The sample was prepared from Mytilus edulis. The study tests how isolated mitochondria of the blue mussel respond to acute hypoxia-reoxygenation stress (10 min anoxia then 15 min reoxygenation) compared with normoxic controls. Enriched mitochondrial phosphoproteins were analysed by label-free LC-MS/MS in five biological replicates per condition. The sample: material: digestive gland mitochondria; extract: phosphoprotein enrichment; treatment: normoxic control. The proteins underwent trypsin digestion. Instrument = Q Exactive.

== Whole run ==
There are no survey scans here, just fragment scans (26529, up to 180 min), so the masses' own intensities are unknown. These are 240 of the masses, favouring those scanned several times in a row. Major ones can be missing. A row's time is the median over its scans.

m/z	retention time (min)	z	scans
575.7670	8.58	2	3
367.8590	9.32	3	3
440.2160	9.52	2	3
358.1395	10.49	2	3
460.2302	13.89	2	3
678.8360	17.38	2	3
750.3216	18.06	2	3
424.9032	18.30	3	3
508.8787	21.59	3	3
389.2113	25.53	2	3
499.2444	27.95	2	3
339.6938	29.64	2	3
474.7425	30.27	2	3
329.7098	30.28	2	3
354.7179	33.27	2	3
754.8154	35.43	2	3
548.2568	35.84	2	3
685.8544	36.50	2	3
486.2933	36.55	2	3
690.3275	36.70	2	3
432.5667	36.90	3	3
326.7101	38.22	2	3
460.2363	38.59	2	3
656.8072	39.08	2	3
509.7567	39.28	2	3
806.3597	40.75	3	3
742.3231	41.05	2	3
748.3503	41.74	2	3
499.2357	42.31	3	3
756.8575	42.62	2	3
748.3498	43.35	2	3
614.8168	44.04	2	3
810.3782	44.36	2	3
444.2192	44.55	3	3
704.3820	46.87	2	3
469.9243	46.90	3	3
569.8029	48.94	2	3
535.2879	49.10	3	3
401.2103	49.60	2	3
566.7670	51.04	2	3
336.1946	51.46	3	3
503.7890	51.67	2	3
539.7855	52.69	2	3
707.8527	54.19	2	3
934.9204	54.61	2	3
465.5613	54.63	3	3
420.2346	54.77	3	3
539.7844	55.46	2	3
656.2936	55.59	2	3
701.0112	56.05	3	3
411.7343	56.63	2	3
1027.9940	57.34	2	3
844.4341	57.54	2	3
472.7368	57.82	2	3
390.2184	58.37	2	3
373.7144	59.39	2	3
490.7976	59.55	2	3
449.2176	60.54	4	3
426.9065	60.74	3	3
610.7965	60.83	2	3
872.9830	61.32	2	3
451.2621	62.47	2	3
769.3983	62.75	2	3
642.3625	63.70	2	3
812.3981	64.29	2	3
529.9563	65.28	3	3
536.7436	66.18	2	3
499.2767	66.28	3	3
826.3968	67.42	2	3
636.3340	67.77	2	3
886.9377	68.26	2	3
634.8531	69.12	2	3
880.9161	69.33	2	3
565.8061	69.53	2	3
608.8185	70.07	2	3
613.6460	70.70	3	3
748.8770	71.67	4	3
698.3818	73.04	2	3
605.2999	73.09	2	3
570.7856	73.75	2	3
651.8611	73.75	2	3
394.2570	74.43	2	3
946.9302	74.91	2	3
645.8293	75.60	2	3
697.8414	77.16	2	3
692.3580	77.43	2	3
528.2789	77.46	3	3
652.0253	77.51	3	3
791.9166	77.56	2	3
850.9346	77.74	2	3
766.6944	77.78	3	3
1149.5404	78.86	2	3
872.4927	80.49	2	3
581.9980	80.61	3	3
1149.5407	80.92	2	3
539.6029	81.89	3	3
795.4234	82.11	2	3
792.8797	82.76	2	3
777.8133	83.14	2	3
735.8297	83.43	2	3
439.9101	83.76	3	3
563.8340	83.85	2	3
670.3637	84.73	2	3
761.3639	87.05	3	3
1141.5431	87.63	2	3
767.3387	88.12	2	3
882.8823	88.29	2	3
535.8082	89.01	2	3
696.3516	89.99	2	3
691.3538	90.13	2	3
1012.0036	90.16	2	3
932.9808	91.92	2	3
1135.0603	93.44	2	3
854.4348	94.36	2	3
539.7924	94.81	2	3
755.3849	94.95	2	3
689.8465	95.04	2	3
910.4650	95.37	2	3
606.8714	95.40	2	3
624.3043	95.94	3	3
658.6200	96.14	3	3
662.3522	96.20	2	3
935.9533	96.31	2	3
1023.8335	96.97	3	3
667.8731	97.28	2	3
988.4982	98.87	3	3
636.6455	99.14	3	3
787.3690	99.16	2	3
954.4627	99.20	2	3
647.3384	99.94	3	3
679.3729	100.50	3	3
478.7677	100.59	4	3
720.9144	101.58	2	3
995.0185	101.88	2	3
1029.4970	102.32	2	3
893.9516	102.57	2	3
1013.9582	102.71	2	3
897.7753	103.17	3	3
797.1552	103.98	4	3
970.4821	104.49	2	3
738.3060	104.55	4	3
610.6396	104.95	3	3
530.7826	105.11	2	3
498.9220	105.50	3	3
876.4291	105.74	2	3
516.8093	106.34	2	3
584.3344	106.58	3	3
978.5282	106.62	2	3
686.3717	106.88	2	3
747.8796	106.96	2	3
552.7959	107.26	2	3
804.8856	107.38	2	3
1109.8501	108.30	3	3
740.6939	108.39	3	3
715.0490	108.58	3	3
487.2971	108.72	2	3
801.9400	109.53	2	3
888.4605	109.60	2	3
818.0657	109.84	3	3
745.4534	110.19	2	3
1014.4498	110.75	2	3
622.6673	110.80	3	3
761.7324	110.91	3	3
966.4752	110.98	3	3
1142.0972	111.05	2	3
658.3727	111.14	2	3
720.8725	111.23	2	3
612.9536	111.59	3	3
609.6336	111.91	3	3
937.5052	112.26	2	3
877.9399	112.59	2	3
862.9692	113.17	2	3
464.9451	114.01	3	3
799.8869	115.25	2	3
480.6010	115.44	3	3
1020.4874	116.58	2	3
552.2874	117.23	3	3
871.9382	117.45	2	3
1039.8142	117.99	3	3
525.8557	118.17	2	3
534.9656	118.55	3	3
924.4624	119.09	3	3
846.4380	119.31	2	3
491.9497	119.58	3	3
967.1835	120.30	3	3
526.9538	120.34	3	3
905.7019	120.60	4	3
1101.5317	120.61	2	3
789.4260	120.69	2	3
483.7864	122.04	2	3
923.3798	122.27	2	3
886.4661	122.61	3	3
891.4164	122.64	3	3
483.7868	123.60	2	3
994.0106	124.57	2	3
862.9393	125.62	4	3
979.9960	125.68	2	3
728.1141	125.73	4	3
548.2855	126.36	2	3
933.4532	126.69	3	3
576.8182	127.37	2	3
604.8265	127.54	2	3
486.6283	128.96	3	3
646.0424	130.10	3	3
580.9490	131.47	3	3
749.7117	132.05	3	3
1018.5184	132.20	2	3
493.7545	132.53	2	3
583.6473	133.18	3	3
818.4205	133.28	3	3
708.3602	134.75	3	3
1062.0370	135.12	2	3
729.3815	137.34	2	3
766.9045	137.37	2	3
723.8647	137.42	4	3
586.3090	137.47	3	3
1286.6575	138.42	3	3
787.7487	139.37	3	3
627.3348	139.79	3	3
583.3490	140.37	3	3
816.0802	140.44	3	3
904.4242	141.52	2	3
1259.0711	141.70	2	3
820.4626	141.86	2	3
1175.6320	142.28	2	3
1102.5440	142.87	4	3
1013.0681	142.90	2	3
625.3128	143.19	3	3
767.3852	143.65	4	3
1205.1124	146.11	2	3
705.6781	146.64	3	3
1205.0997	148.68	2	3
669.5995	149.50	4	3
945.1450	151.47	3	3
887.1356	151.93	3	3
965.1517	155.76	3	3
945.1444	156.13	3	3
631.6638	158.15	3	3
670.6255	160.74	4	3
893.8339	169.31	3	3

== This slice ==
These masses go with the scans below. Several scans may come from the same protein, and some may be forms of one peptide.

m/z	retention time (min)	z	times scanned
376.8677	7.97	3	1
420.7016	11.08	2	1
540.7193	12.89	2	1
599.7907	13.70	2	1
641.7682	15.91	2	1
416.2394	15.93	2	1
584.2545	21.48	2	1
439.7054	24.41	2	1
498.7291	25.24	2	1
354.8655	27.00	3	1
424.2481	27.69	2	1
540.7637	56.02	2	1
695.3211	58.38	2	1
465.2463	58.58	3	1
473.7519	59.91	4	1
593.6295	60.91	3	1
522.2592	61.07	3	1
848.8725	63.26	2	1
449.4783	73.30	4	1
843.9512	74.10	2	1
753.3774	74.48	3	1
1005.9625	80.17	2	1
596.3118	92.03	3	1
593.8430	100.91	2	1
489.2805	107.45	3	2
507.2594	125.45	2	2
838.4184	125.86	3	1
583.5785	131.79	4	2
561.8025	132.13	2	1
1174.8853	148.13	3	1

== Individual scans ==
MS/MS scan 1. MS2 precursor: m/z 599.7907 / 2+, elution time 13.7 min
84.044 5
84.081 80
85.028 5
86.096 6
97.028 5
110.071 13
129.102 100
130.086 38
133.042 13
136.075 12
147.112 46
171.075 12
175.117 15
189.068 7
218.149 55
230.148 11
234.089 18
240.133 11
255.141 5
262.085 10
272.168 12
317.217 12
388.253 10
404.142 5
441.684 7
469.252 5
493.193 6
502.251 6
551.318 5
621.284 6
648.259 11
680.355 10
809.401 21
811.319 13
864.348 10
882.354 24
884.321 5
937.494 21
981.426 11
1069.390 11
Peptide call: no peptide assigned

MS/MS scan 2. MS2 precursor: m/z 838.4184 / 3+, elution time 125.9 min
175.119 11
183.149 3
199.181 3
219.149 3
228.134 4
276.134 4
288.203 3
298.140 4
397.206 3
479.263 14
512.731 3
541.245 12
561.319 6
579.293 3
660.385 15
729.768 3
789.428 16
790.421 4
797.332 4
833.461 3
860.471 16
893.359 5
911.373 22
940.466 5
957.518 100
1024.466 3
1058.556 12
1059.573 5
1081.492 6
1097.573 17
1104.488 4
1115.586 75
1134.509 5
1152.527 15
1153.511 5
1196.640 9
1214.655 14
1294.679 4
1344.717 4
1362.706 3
Peptide call: LFM[Oxidation]GC[Carbamidomethyl]TAGGIGAFVGTPAEVC[Carbamidomethyl]LIR (confidence 99%)
Fragment assignments:
mz,ion
957.52,y8
1115.59,y10
911.37,b9
1097.57,y10-H2O
860.47,y7
789.43,y6
1152.53,b12
660.39,y5
479.26,y8^2
1214.66,y11
1058.56,y9
175.12,y1
1196.64,y11-H2O
561.32,y4
893.36,b9-H2O
1134.51,b12-H2O
276.13,int(GAF)
228.13,int(GGI)
298.14,int(PAE)
797.33,b7
1024.47,b10
288.20,y2
397.21,int(PAEV)

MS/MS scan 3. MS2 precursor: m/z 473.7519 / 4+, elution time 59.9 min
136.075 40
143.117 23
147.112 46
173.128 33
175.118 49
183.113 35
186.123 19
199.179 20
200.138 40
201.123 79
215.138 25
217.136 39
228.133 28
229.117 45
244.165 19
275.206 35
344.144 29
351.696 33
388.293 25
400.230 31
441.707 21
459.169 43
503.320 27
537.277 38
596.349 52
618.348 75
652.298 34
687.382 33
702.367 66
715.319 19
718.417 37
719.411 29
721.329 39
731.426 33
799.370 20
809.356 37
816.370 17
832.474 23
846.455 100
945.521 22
Peptide call: IDTGKETTTVDIDDIKK (confidence 99%)
Fragment assignments:
mz,ion
846.46,y7
201.12,a2
618.35,y5
147.11,y1
229.12,b2
459.17,int(DIDD)
275.21,y2
731.43,y6
344.14,int(DID)
503.32,y4
388.29,y3
945.52,y8

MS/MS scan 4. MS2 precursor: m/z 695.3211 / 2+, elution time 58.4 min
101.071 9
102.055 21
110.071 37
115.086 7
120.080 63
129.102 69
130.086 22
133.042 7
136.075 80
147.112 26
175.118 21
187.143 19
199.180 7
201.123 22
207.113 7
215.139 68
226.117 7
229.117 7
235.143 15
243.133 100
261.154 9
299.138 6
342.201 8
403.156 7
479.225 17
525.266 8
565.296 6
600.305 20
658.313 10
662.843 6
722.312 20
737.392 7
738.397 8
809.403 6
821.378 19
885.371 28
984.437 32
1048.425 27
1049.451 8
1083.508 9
Peptide call: IEVYYNEAM[Oxidation]GGK (confidence 99%)
Fragment assignments:
mz,ion
243.13,b2
136.08,immonium Y
129.10,y1-H2O
215.14,a2
984.44,y9-CH4SO
885.37,y8
1048.43,y9
147.11,y1
130.09,y1-NH3
201.12,int(EV-CO)
102.06,immonium E
722.31,y7
821.38,y8-CH4SO
479.23,y5
658.31,y7-CH4SO
1083.51,y10-CH4SO
261.15,y3
342.20,b3
229.12,int(EV)

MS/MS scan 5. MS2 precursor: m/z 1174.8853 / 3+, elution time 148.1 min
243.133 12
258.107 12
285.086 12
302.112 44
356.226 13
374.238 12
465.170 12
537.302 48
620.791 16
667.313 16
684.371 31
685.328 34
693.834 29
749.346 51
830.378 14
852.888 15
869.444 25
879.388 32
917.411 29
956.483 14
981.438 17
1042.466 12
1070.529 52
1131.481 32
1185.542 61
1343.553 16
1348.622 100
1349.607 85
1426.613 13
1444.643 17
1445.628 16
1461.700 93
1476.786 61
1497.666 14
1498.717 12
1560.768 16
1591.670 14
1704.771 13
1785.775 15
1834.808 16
Peptide call: WDYPPSNRDPDTFLEEVLYDNSNAFYQVK (confidence 90%)
Fragment assignments:
mz,ion
1348.62,y11
1461.70,y12
1185.54,y10
1070.53,y9
537.30,y4
302.11,b2
1131.48,b9
684.37,y5
917.41,b15^2
869.44,y7
1343.55,b11
667.31,int(PPSNRD)
1560.77,y13
852.89,b14^2
956.48,y8
1591.67,b13
1426.61,b12-H2O
356.23,y3-H2O
1704.77,b14
243.13,int(LE)
465.17,b3
374.24,y3

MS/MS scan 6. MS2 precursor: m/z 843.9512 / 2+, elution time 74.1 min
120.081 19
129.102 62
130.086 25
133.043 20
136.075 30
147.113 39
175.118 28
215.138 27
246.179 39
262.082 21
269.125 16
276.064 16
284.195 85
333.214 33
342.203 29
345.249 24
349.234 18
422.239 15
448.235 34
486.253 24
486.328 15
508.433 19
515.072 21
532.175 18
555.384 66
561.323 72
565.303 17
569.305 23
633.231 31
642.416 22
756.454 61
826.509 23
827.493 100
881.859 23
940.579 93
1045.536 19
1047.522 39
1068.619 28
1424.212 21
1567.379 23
Peptide call: ITC[Carbamidomethyl]DQQLANSPLVVK at M+1 (confidence 99%)
Fragment assignments:
mz,ion
827.49,y8
940.58,y9
555.38,y5
129.10,y1-H2O
756.45,y7
147.11,y1
246.18,y2
215.14,b2
130.09,y1-NH3
345.25,y3
642.42,y6
133.04,immonium C(cam)

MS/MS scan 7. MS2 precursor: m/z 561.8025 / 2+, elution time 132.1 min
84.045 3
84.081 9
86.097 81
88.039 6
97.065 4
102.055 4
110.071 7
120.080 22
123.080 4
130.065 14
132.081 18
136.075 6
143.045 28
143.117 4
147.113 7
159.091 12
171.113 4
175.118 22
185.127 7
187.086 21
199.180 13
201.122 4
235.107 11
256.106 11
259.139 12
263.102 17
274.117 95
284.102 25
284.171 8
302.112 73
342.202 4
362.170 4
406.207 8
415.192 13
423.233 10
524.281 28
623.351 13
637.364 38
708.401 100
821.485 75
Peptide call: DWLALTFTR (confidence 99%)
Fragment assignments:
mz,ion
708.40,y6
274.12,a2
86.10,immonium L/I
821.49,y7
302.11,b2
637.36,y5
524.28,y4
284.10,b2-H2O
120.08,immonium F
175.12,y1
415.19,b3
159.09,immonium W
259.14,y2-NH3
423.23,y3
406.21,y3-NH3
185.13,int(LA)
88.04,a1

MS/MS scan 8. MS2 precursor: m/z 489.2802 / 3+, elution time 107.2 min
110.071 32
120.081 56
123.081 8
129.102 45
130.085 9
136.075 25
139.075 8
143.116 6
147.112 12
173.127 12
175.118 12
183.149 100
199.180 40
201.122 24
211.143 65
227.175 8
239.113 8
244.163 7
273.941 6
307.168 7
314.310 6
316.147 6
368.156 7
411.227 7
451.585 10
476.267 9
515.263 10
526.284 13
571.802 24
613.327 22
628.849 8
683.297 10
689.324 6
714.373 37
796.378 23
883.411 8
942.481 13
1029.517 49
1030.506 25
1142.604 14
Peptide call: IPLLSDITHEISK (confidence 99%)
Fragment assignments:
mz,ion
183.15,a2
211.14,b2
1029.52,y9
129.10,y1-H2O
199.18,int(LL-CO)
714.37,y6
110.07,immonium H
571.80,y10^2
201.12,int(LS)
613.33,y5
1142.60,y10
942.48,y8
526.28,int(PLLSD)
173.13,int(LS-CO)
147.11,y1
515.26,y9^2
451.59,y12^3
130.09,y1-NH3
476.27,y4
239.11,int(TH)
227.18,int(LL)
307.17,y5^2
368.16,int(THE)
316.15,int(LSD)

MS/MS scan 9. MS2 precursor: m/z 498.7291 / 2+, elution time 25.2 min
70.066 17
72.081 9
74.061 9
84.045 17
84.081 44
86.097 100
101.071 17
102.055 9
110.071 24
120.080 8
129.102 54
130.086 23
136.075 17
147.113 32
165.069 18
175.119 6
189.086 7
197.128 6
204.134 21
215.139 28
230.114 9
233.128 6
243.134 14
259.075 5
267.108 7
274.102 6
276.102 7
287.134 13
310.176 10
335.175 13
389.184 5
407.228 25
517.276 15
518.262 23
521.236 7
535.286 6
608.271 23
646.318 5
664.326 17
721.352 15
Peptide call: M[Oxidation]QLSGEMGK (confidence 99%)
Fragment assignments:
mz,ion
86.10,immonium L/I
129.10,y1-H2O
84.08,immonium K-NH3
147.11,y1
608.27,y6
130.09,y1-NH3
204.13,y2
84.05,immonium E-H2O
101.07,immonium Q
721.35,y7
335.18,y3
102.06,immonium E
276.10,b2
521.24,y5
274.10,int(SGE)
389.18,b3
259.08,b2-NH3

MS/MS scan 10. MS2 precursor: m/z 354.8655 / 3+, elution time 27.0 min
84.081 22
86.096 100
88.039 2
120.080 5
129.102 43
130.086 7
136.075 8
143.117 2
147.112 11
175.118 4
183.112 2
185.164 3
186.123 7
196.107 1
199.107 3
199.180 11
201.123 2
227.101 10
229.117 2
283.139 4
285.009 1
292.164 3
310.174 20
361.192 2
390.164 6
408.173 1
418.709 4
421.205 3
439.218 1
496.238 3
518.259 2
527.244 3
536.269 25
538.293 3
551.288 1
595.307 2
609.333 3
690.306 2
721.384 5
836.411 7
Peptide call: IIDGKPEYK (confidence 99%)
Fragment assignments:
mz,ion
86.10,immonium L/I
129.10,y1-H2O
536.27,y4
84.08,immonium K-NH3
310.17,y2
199.18,a2
147.11,y1
227.10,int(PE)
136.08,immonium Y
836.41,y7
186.12,int(GK)
130.09,y1-NH3
390.16,int(PEY)
721.38,y6
418.71,y7^2
199.11,int(PE-CO)
292.16,y2-H2O
421.21,y3-H2O
201.12,int(ID-CO)
518.26,y4-H2O
88.04,immonium D
361.19,y6^2
229.12,int(ID)
439.22,y3

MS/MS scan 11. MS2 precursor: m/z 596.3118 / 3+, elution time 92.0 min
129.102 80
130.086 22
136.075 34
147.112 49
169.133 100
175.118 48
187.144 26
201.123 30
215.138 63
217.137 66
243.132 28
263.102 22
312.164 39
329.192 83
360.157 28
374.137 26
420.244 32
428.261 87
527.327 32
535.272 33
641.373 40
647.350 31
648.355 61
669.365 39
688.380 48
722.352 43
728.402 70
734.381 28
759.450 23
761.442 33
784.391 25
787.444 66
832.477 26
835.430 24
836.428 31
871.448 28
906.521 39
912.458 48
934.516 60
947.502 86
Peptide call: ITHGFLNEFSNVVPGR (confidence 99%)
Fragment assignments:
mz,ion
428.26,y4
329.19,y3
728.40,y7
215.14,b2
912.46,b8
175.12,y1
641.37,y6
669.37,b6
312.16,y3-NH3
527.33,y5
187.14,a2

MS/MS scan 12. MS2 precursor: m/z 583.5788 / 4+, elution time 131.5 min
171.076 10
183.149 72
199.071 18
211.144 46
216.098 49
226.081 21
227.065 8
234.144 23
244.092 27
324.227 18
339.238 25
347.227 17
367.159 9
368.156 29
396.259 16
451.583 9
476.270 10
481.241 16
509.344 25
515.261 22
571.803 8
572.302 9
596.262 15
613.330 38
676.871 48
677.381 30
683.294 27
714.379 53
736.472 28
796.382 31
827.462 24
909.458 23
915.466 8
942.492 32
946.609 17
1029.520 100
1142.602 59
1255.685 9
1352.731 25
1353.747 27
Compared with scan 8, this peptide measures about 865.47 Da heavier. Recurring here: scan 8's y5, y6, y8, y9, y9^2, y10, y10^2 and y12^3.
Peptide call: NEGGLGPIKIPLLSDITHEISK (confidence 99%)
Fragment assignments:
mz,ion
1029.52,y9
183.15,int(PI-CO)
1142.60,y10
714.38,y6
216.10,a2
676.87,y12^2
211.14,int(PI)
613.33,y5
942.49,y8
368.16,int(THE)
244.09,b2
1352.73,y12
339.24,int(PIK)
827.46,y7
234.14,y2
515.26,y9^2
226.08,b2-H2O
324.23,int(IPL)
347.23,y3
481.24,int(ITHE)
396.26,int(GPIK)
476.27,y4
451.58,y12^3
572.30,y10^2 13C
1255.69,y11
571.80,y10^2
227.07,b2-NH3

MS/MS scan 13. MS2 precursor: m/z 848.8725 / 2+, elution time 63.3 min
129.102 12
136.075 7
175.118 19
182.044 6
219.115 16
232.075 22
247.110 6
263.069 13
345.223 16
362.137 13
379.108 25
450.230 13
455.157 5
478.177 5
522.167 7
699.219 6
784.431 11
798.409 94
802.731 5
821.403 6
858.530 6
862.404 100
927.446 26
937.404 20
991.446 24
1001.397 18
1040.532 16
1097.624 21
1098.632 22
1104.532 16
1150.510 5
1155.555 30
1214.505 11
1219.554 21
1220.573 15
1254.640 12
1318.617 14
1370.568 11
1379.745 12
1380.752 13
Peptide call: AC[Carbamidomethyl]M[Oxidation]VDLEPGTM[Oxidation]DAVR (confidence 99%)
Fragment assignments:
mz,ion
862.40,y8
798.41,y8-CH4SO
1155.56,y11-CH4SO
927.45,y9-CH4SO
379.11,b3
991.45,y9
232.08,b2
1219.55,y11
175.12,y1
345.22,y3
1104.53,y10
1040.53,y10-CH4SO
1318.62,y12
362.14,int(M[Oxidation]VD)
522.17,int(C[Carbamidomethyl]M[Oxidation]VD)
478.18,b4

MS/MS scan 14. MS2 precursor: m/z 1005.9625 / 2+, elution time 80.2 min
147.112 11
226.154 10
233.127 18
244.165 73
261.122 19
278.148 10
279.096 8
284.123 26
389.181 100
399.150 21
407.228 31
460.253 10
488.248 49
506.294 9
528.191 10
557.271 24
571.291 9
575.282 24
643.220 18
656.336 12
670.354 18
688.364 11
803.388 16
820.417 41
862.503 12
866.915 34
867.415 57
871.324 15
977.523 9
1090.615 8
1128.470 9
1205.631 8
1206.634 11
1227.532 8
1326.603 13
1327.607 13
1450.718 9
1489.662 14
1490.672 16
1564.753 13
Peptide call: YDPADDEDLDEKVVYPK (confidence 99%)
Fragment assignments:
mz,ion
244.17,y2
867.42,y15^2 13C
866.92,y15^2
407.23,y3
284.12,int(DPA)
399.15,int(DPAD)
643.22,int(PADDED)
1564.75,y13
862.50,y7
147.11,y1
1206.63,y10 13C
226.15,y2-H2O
528.19,int(PADDE)
977.52,y8
506.29,y4
1205.63,y10
279.10,b2
1090.62,y9

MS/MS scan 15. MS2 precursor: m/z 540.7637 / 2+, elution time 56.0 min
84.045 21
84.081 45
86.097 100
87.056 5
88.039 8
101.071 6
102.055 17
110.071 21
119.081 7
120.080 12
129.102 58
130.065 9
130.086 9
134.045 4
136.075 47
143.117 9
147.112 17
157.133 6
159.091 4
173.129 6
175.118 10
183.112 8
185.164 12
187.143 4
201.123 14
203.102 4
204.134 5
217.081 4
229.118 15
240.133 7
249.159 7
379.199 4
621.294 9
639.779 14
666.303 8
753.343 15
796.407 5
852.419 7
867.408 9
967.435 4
Peptide call: LDVSATDTMK (confidence 99%)
Fragment assignments:
mz,ion
86.10,immonium L/I
129.10,y1-H2O
84.08,immonium K-NH3
147.11,y1
229.12,b2
753.34,y7
201.12,a2
130.09,y1-NH3
88.04,immonium D
666.30,y6
852.42,y8
379.20,y3
967.44,y9

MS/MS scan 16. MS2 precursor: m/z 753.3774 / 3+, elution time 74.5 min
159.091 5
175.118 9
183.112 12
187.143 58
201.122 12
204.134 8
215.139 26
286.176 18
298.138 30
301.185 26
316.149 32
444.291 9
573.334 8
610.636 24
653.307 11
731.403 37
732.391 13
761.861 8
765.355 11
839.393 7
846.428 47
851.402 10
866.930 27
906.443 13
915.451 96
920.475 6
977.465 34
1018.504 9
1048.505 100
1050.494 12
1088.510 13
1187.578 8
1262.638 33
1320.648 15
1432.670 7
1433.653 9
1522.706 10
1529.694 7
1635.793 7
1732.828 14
Peptide call: VTDLPPLSDSENYRPTTAPGK (confidence 90%)
Fragment assignments:
mz,ion
915.45,y17^2
316.15,b3
298.14,b3-H2O
866.93,y16^2
301.19,y3
1320.65,y12
1732.83,y16
906.44,y17-H2O^2
201.12,b2
183.11,b2-H2O
1522.71,y14
761.86,y14^2
204.13,y2
1635.79,y15
920.48,b9-H2O

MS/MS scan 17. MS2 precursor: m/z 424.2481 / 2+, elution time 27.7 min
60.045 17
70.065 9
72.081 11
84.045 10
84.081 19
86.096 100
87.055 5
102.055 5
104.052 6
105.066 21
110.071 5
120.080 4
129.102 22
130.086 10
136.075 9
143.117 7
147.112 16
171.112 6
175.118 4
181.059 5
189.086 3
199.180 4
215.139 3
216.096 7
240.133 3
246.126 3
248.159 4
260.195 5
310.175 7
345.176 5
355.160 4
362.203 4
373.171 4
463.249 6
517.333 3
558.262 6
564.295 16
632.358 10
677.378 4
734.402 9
Peptide call: LGITTNTK (confidence 98%)
Fragment assignments:
mz,ion
86.10,immonium L/I
129.10,y1-H2O
84.08,immonium K-NH3
147.11,y1
564.30,y5
130.09,y1-NH3
734.40,y7
216.10,int(TN)
143.12,a2
463.25,y4
171.11,b2
87.06,immonium N
345.18,y3-NH3
362.20,y3
248.16,y2
677.38,y6
215.14,int(IT)

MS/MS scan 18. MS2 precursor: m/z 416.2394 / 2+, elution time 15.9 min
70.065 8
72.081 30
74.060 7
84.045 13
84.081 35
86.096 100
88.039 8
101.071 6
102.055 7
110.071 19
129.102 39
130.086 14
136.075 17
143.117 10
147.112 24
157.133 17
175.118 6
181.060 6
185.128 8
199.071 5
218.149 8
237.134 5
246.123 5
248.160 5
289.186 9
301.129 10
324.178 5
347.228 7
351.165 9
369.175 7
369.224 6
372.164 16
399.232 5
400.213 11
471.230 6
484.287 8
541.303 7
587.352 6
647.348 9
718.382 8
Peptide call: LAYHVTK (confidence 99%)
Fragment assignments:
mz,ion
86.10,immonium L/I
129.10,y1-H2O
84.08,immonium K-NH3
72.08,immonium V
147.11,y1
110.07,immonium H
136.08,immonium Y
157.13,a2
372.16,int(AYH)
130.09,y1-NH3
301.13,int(YH)
647.35,y5
718.38,y6
484.29,y4
185.13,b2
347.23,y3
74.06,immonium T
471.23,int(AYHV)
237.13,int(HV)
324.18,y5^2
248.16,y2

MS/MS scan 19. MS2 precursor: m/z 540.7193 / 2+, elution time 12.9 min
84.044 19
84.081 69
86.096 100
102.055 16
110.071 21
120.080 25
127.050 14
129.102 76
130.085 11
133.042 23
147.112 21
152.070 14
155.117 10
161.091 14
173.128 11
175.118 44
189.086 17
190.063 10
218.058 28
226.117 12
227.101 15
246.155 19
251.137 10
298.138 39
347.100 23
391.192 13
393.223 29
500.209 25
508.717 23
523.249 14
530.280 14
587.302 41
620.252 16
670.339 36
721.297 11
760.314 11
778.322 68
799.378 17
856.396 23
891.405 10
Peptide call: C[Carbamidomethyl]GEM[Oxidation]GHFAR (confidence 99%)
Fragment assignments:
mz,ion
175.12,y1
587.30,y5
670.34,y6-CH4SO
393.22,y3
218.06,b2
120.08,immonium F
508.72,precursor-CH4SO^2
856.40,y8-CH4SO
133.04,a1
347.10,b3
110.07,immonium H
84.04,immonium E-H2O
246.16,y2
799.38,y7-CH4SO
102.06,immonium E
530.28,y4
190.06,a2
Probable co-eluting peptide: TSIGTGNNC[Carbamidomethyl]R, charge 2, m/z 540.25; its peaks: b2 189.09, y5 620.25, y6 721.30, y7 778.32, y8 891.41

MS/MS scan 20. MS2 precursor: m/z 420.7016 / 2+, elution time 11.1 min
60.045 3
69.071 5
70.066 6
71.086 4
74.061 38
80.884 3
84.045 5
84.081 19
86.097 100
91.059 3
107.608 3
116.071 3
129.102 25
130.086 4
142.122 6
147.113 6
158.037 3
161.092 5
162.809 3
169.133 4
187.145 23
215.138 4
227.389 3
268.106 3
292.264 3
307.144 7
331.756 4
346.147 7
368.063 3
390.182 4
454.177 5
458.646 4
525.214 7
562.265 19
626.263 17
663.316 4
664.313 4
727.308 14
Peptide call: ITTAM[Oxidation]C[Carbamidomethyl]K (confidence 99%)
Fragment assignments:
mz,ion
86.10,immonium L/I
74.06,immonium T
129.10,y1-H2O
187.15,a2
84.08,immonium K-NH3
562.27,y5-CH4SO
626.26,y5
727.31,y6
307.14,y2
525.21,y4
147.11,y1
454.18,y3
215.14,b2
390.18,y3-CH4SO
663.32,y6-CH4SO
130.09,y1-NH3

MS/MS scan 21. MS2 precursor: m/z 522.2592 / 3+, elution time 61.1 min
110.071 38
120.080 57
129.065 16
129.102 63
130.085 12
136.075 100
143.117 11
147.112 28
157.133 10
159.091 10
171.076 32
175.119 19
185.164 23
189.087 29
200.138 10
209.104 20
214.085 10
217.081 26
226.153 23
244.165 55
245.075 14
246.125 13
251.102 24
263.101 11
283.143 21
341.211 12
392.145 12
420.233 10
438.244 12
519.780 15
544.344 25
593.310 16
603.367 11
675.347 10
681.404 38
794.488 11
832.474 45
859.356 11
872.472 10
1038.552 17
Peptide call: TDYFDEIHATKPK (confidence 99%)
Fragment assignments:
mz,ion
136.08,immonium Y
129.10,y1-H2O
120.08,immonium F
244.17,y2
110.07,immonium H
681.40,y6
189.09,a2
147.11,y1
217.08,b2
544.34,y5
226.15,y2-H2O
209.10,int(HA)
1038.55,y9
593.31,y10^2
519.78,y9^2
245.08,int(DE)
130.09,y1-NH3
392.15,int(FDE)
438.24,int(HATK)
263.10,int(FD)
794.49,y7

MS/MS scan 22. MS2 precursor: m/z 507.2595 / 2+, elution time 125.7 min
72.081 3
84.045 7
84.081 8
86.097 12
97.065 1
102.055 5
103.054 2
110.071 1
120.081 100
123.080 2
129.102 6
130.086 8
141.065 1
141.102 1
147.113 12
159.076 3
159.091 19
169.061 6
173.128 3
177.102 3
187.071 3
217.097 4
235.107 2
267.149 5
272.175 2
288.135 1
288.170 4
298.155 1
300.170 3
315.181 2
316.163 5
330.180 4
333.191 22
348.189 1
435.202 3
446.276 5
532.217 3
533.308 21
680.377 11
Peptide call: EGFFSLWK (confidence 99%)
Fragment assignments:
mz,ion
120.08,immonium F
333.19,y2
533.31,y4
159.09,immonium W
86.10,immonium L/I
147.11,y1
680.38,y5
84.08,immonium K-NH3
130.09,y1-NH3
84.05,immonium E-H2O
169.06,b2-H2O
129.10,y1-H2O
102.06,a1
446.28,y3
316.16,y2-NH3
217.10,int(FS-H2O)
330.18,int(FSL-H2O)
187.07,b2
159.08,a2
300.17,int(LW)
315.18,y2-H2O
235.11,int(FS)
272.18,int(LW-CO)
348.19,int(FSL)

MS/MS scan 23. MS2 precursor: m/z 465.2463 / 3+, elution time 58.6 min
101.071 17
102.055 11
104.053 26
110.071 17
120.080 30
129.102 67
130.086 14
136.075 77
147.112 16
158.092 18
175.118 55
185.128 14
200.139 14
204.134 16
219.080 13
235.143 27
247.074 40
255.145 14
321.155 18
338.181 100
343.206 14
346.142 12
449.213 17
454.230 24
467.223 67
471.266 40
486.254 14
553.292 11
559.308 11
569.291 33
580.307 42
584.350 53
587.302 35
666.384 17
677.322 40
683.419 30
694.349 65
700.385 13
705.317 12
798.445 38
Peptide call: KVEETLNIEYR (confidence 90%)
Fragment assignments:
mz,ion
338.18,y2
136.08,immonium Y
467.22,y3
694.35,y5
175.12,y1
580.31,y4
677.32,y5-NH3
587.30,b5
569.29,b5-H2O
321.16,y2-NH3
158.09,y1-NH3
449.21,y3-H2O
486.25,b4
700.39,b6
102.06,immonium E
559.31,a5

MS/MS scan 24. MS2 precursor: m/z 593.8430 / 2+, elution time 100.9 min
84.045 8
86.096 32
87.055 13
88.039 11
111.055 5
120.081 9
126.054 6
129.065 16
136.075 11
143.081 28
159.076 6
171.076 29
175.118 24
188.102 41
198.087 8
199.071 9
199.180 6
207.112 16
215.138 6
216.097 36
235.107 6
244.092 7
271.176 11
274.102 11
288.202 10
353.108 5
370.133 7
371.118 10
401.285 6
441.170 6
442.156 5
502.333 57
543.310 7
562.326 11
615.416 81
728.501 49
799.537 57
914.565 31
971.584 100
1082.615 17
Peptide call: NTGDALITILR (confidence 99%)
Fragment assignments:
mz,ion
971.58,y9
615.42,y5
502.33,y4
799.54,y7
728.50,y6
188.10,a2
216.10,b2
86.10,immonium L/I
914.57,y8
175.12,y1
87.06,a1
88.04,immonium D
274.10,int(TGD)
271.18,y2-NH3
371.12,b4-NH3
288.20,y2
199.07,b2-NH3
198.09,b2-H2O
370.13,b4-H2O
244.09,int(GDA)
441.17,b5-H2O
215.14,int(IT)
401.29,y3
159.08,int(TG)
442.16,b5-NH3

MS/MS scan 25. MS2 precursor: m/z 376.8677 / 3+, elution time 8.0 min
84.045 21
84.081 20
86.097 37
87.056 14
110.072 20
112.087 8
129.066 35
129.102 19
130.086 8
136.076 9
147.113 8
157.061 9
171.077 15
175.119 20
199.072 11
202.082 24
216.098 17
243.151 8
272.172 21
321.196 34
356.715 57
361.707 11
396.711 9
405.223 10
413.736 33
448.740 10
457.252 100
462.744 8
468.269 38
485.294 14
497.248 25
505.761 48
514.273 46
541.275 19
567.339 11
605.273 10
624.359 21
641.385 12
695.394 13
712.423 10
Peptide call: TNSNAGVGRPR (confidence 99%)
Fragment assignments:
mz,ion
457.25,y9^2
356.72,y7^2
505.76,y10-NH3^2
514.27,y10^2
468.27,y4-NH3
129.07,int(AG)
321.20,y6^2
413.74,y8^2
202.08,int(NS)
624.36,y6-NH3
272.17,y2
175.12,y1
216.10,b2
485.29,y4
87.06,immonium N
695.39,y7-NH3
641.39,y6
199.07,b2-NH3
567.34,y5-NH3
405.22,y8-NH3^2
712.42,y7
448.74,y9-NH3^2
112.09,immonium R-NH3
243.15,y4^2

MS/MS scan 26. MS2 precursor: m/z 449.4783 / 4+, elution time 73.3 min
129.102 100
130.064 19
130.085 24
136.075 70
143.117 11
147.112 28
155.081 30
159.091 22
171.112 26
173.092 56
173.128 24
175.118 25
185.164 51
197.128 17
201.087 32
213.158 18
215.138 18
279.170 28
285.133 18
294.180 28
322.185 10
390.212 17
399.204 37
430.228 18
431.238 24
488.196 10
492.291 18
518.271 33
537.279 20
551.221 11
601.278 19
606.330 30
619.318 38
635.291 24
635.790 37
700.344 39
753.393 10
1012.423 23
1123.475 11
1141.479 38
Peptide call: AELVIKEDDYTSHFK (confidence 99%)
Fragment assignments:
mz,ion
129.10,y1-H2O
136.08,immonium Y
173.09,a2
619.32,y5
1141.48,y9
635.79,y10^2 13C
518.27,y4
201.09,b2
147.11,y1
294.18,y2
431.24,y3
130.09,y1-NH3
635.29,y10^2
1012.42,y8
1123.48,y9-H2O
488.20,int(KEDD)

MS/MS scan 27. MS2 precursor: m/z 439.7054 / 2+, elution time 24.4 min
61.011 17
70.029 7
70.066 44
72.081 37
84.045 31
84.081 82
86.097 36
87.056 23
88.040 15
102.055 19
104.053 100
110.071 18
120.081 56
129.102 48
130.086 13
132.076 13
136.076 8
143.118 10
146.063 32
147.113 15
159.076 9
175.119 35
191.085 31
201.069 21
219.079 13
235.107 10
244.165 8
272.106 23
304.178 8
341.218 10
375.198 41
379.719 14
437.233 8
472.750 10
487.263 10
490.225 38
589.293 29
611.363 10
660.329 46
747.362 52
Peptide call: MSAVDAER (confidence 99%)
Fragment assignments:
mz,ion
104.05,immonium M
747.36,y7
660.33,y6
375.20,y3
490.23,y4
72.08,immonium V
175.12,y1
84.05,immonium E-H2O
191.09,a2
589.29,y5
272.11,b3-H2O
201.07,b2-H2O
102.06,immonium E
88.04,immonium D
219.08,b2
159.08,int(SA)

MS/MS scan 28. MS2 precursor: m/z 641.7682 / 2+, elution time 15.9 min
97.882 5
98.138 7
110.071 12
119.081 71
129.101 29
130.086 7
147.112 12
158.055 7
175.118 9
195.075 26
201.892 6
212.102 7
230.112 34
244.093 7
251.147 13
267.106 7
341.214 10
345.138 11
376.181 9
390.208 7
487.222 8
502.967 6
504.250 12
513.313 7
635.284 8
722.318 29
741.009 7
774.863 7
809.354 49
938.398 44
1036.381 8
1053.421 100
Peptide call: TQDESSMNTNR (confidence 99%)
Fragment assignments:
mz,ion
1053.42,y9
809.35,y7
938.40,y8
230.11,b2
722.32,y6
504.25,y4
345.14,b3
175.12,y1
635.28,y5
487.22,y4-NH3
212.10,b2-H2O
390.21,y3
244.09,int(QD)

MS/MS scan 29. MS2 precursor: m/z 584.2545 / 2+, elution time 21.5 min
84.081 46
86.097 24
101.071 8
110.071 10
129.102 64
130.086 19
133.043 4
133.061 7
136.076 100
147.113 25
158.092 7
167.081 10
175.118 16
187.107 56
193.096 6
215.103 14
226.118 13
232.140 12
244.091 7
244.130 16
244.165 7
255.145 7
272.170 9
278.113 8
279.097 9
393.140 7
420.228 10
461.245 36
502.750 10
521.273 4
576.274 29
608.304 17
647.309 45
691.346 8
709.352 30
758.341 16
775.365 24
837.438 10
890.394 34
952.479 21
Peptide call: GGYDQADTQGR (confidence 99%)
Fragment assignments:
mz,ion
136.08,immonium Y
647.31,y6
461.25,y4
890.39,y8
576.27,y5
775.37,y7
758.34,y7-NH3
175.12,y1
232.14,y2
279.10,int(YD)
278.11,b3
101.07,immonium Q
393.14,b4
158.09,y1-NH3
244.09,int(DQ)
Probable co-eluting peptide: DVDKTSTC[Carbamidomethyl]LK, charge 2, m/z 583.79; its peaks: y1 147.11, b2 215.10, y3 420.23, y4 521.27, y5 608.30, y6 709.35, y8 952.48

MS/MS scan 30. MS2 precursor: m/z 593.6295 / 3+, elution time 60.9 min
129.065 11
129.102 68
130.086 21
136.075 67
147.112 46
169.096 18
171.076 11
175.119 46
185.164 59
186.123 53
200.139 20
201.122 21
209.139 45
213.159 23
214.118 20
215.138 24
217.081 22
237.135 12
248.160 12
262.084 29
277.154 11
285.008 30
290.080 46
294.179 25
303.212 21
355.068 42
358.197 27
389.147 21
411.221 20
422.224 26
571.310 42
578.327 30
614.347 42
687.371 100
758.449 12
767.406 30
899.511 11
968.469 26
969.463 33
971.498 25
Peptide call: HVVIEHAGLLDADDM[Oxidation]K (confidence 90%)
Fragment assignments:
mz,ion
129.10,y1-H2O
147.11,y1
209.14,a2
578.33,b5
358.20,b6^2
422.22,b8^2
130.09,y1-NH3
237.14,b2

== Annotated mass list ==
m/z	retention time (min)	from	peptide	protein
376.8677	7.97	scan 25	TNSNAGVGRPR	Uncharacterized protein (A0A8S3Q833)
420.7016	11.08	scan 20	ITTAM[Oxidation]C[Carbamidomethyl]K	Enoyl-CoA hydratase, mitochondrial (A0A8S3PU57)
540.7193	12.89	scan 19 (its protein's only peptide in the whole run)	C[Carbamidomethyl]GEM[Oxidation]GHFAR	Uncharacterized protein (A0A8S3SPZ7) (rests on one peptide)
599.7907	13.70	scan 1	unknown	-
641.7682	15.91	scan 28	TQDESSMNTNR	non-specific serine/threonine protein kinase (A0A8S3TAA1)
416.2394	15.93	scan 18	LAYHVTK	TROVE2 (A0A8S3ST50)
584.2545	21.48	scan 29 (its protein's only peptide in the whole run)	GGYDQADTQGR	Caspase family p20 domain-containing protein (A0A8S3QIL3) (rests on one peptide)
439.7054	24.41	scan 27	MSAVDAER	Enoyl-CoA hydratase, mitochondrial (A0A8S3PU57)
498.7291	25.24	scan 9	M[Oxidation]QLSGEMGK	Mitochondrial 2-oxoglutarate/malate carrier protein (A0A8S3S3E6)
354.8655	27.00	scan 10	IIDGKPEYK	Mitochondrial 2-oxoglutarate/malate carrier protein (A0A8S3S3E6)
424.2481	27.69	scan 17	LGITTNTK	SRCR domain-containing protein (A0A8S3T0M2)
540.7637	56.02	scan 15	LDVSATDTMK	TROVE2 (A0A8S3ST50)
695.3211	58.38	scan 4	IEVYYNEAM[Oxidation]GGK	Tubulin beta chain (A0A8S3SMX0)
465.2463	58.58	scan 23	KVEETLNIEYR	Uncharacterized protein (A0A8S3SXZ0)
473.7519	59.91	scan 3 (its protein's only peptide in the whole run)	IDTGKETTTVDIDDIKK	Ig-like domain-containing protein (A0A8S3T9S1) (rests on one peptide)
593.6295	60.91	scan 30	HVVIEHAGLLDADDM[Oxidation]K	SRCR domain-containing protein (A0A8S3T0M2)
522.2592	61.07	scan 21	TDYFDEIHATKPK	Uncharacterized protein (A0A8S3RLN8)
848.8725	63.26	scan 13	AC[Carbamidomethyl]M[Oxidation]VDLEPGTM[Oxidation]DAVR	Tubulin beta chain (A0A8S3SMX0)
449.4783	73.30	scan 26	AELVIKEDDYTSHFK	Uncharacterized protein (A0A8S3RLN8)
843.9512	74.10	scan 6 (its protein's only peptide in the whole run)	ITC[Carbamidomethyl]DQQLANSPLVVK at M+1	Carbonic anhydrase (A0A8S3URW3) (rests on one peptide)
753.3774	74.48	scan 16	VTDLPPLSDSENYRPTTAPGK	non-specific serine/threonine protein kinase (A0A8S3TAA1)
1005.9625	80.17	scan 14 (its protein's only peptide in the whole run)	YDPADDEDLDEKVVYPK	PRKAR (A0A8S3PWV4) (rests on one peptide)
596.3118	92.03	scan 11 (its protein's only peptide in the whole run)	ITHGFLNEFSNVVPGR	Contactin (A0A8S3RBN8) (rests on one peptide)
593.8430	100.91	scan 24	NTGDALITILR	Mitochondrial 2-oxoglutarate/malate carrier protein (A0A8S3S3E6)
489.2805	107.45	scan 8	IPLLSDITHEISK	Thioredoxin peroxidase (A0A8S3T933)
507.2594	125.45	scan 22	EGFFSLWK	Mitochondrial 2-oxoglutarate/malate carrier protein (A0A8S3S3E6)
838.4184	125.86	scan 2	LFM[Oxidation]GC[Carbamidomethyl]TAGGIGAFVGTPAEVC[Carbamidomethyl]LIR	Mitochondrial 2-oxoglutarate/malate carrier protein (A0A8S3S3E6)
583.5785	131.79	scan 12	NEGGLGPIKIPLLSDITHEISK	Thioredoxin peroxidase (A0A8S3T933)
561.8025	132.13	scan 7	DWLALTFTR	Phosphodiesterase (A0A8S3SNM4)
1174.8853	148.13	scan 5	WDYPPSNRDPDTFLEEVLYDNSNAFYQVK	Uncharacterized protein (A0A8S3SXZ0)

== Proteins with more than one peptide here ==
- Scans 2, 9, 10, 22 and 24: 5 peptides of Mitochondrial 2-oxoglutarate/malate carrier protein (MEDL_28930, A0A8S3S3E6). These scans cover residues 37-45, 51-61, 112-135, 241-249 and 262-269 of its 306 residues.
- Scans 4 and 13: 2 peptides of Tubulin beta chain (MEDL_33024, A0A8S3SMX0). These scans cover residues 47-58 and 63-77 of its 451 residues.
- Scans 5 and 23: 2 peptides of Uncharacterized protein (MEDL_39080, A0A8S3SXZ0). These scans cover residues 34-44 and 87-115 of its 167 residues.
- Scans 8 and 12: 2 peptides of Thioredoxin peroxidase (MEDL_43228, A0A8S3T933). These scans cover residues 148-169 of its 257 residues.
- Scans 15 and 18: 2 peptides of TROVE2 (MEDL_36959, A0A8S3ST50). These scans cover residues 171-177 and 436-445 of its 553 residues.
- Scans 16 and 28: 2 peptides of non-specific serine/threonine protein kinase (MEDL_43254, A0A8S3TAA1). These scans cover residues 635-655 and 705-715 of its 852 residues.
- Scans 17 and 30: 2 peptides of SRCR domain-containing protein (MEDL_37371, A0A8S3T0M2). These scans cover residues 1043-1058 and 1224-1231 of its 1239 residues.
- Scans 20 and 27: 2 peptides of Enoyl-CoA hydratase, mitochondrial (MEDL_1856, A0A8S3PU57). These scans cover residues 172-179 and 209-215 of its 264 residues.
- Scans 21 and 26: 2 peptides of Uncharacterized protein (MEDL_23674, A0A8S3RLN8). These scans cover residues 49-61 and 159-173 of its 252 residues.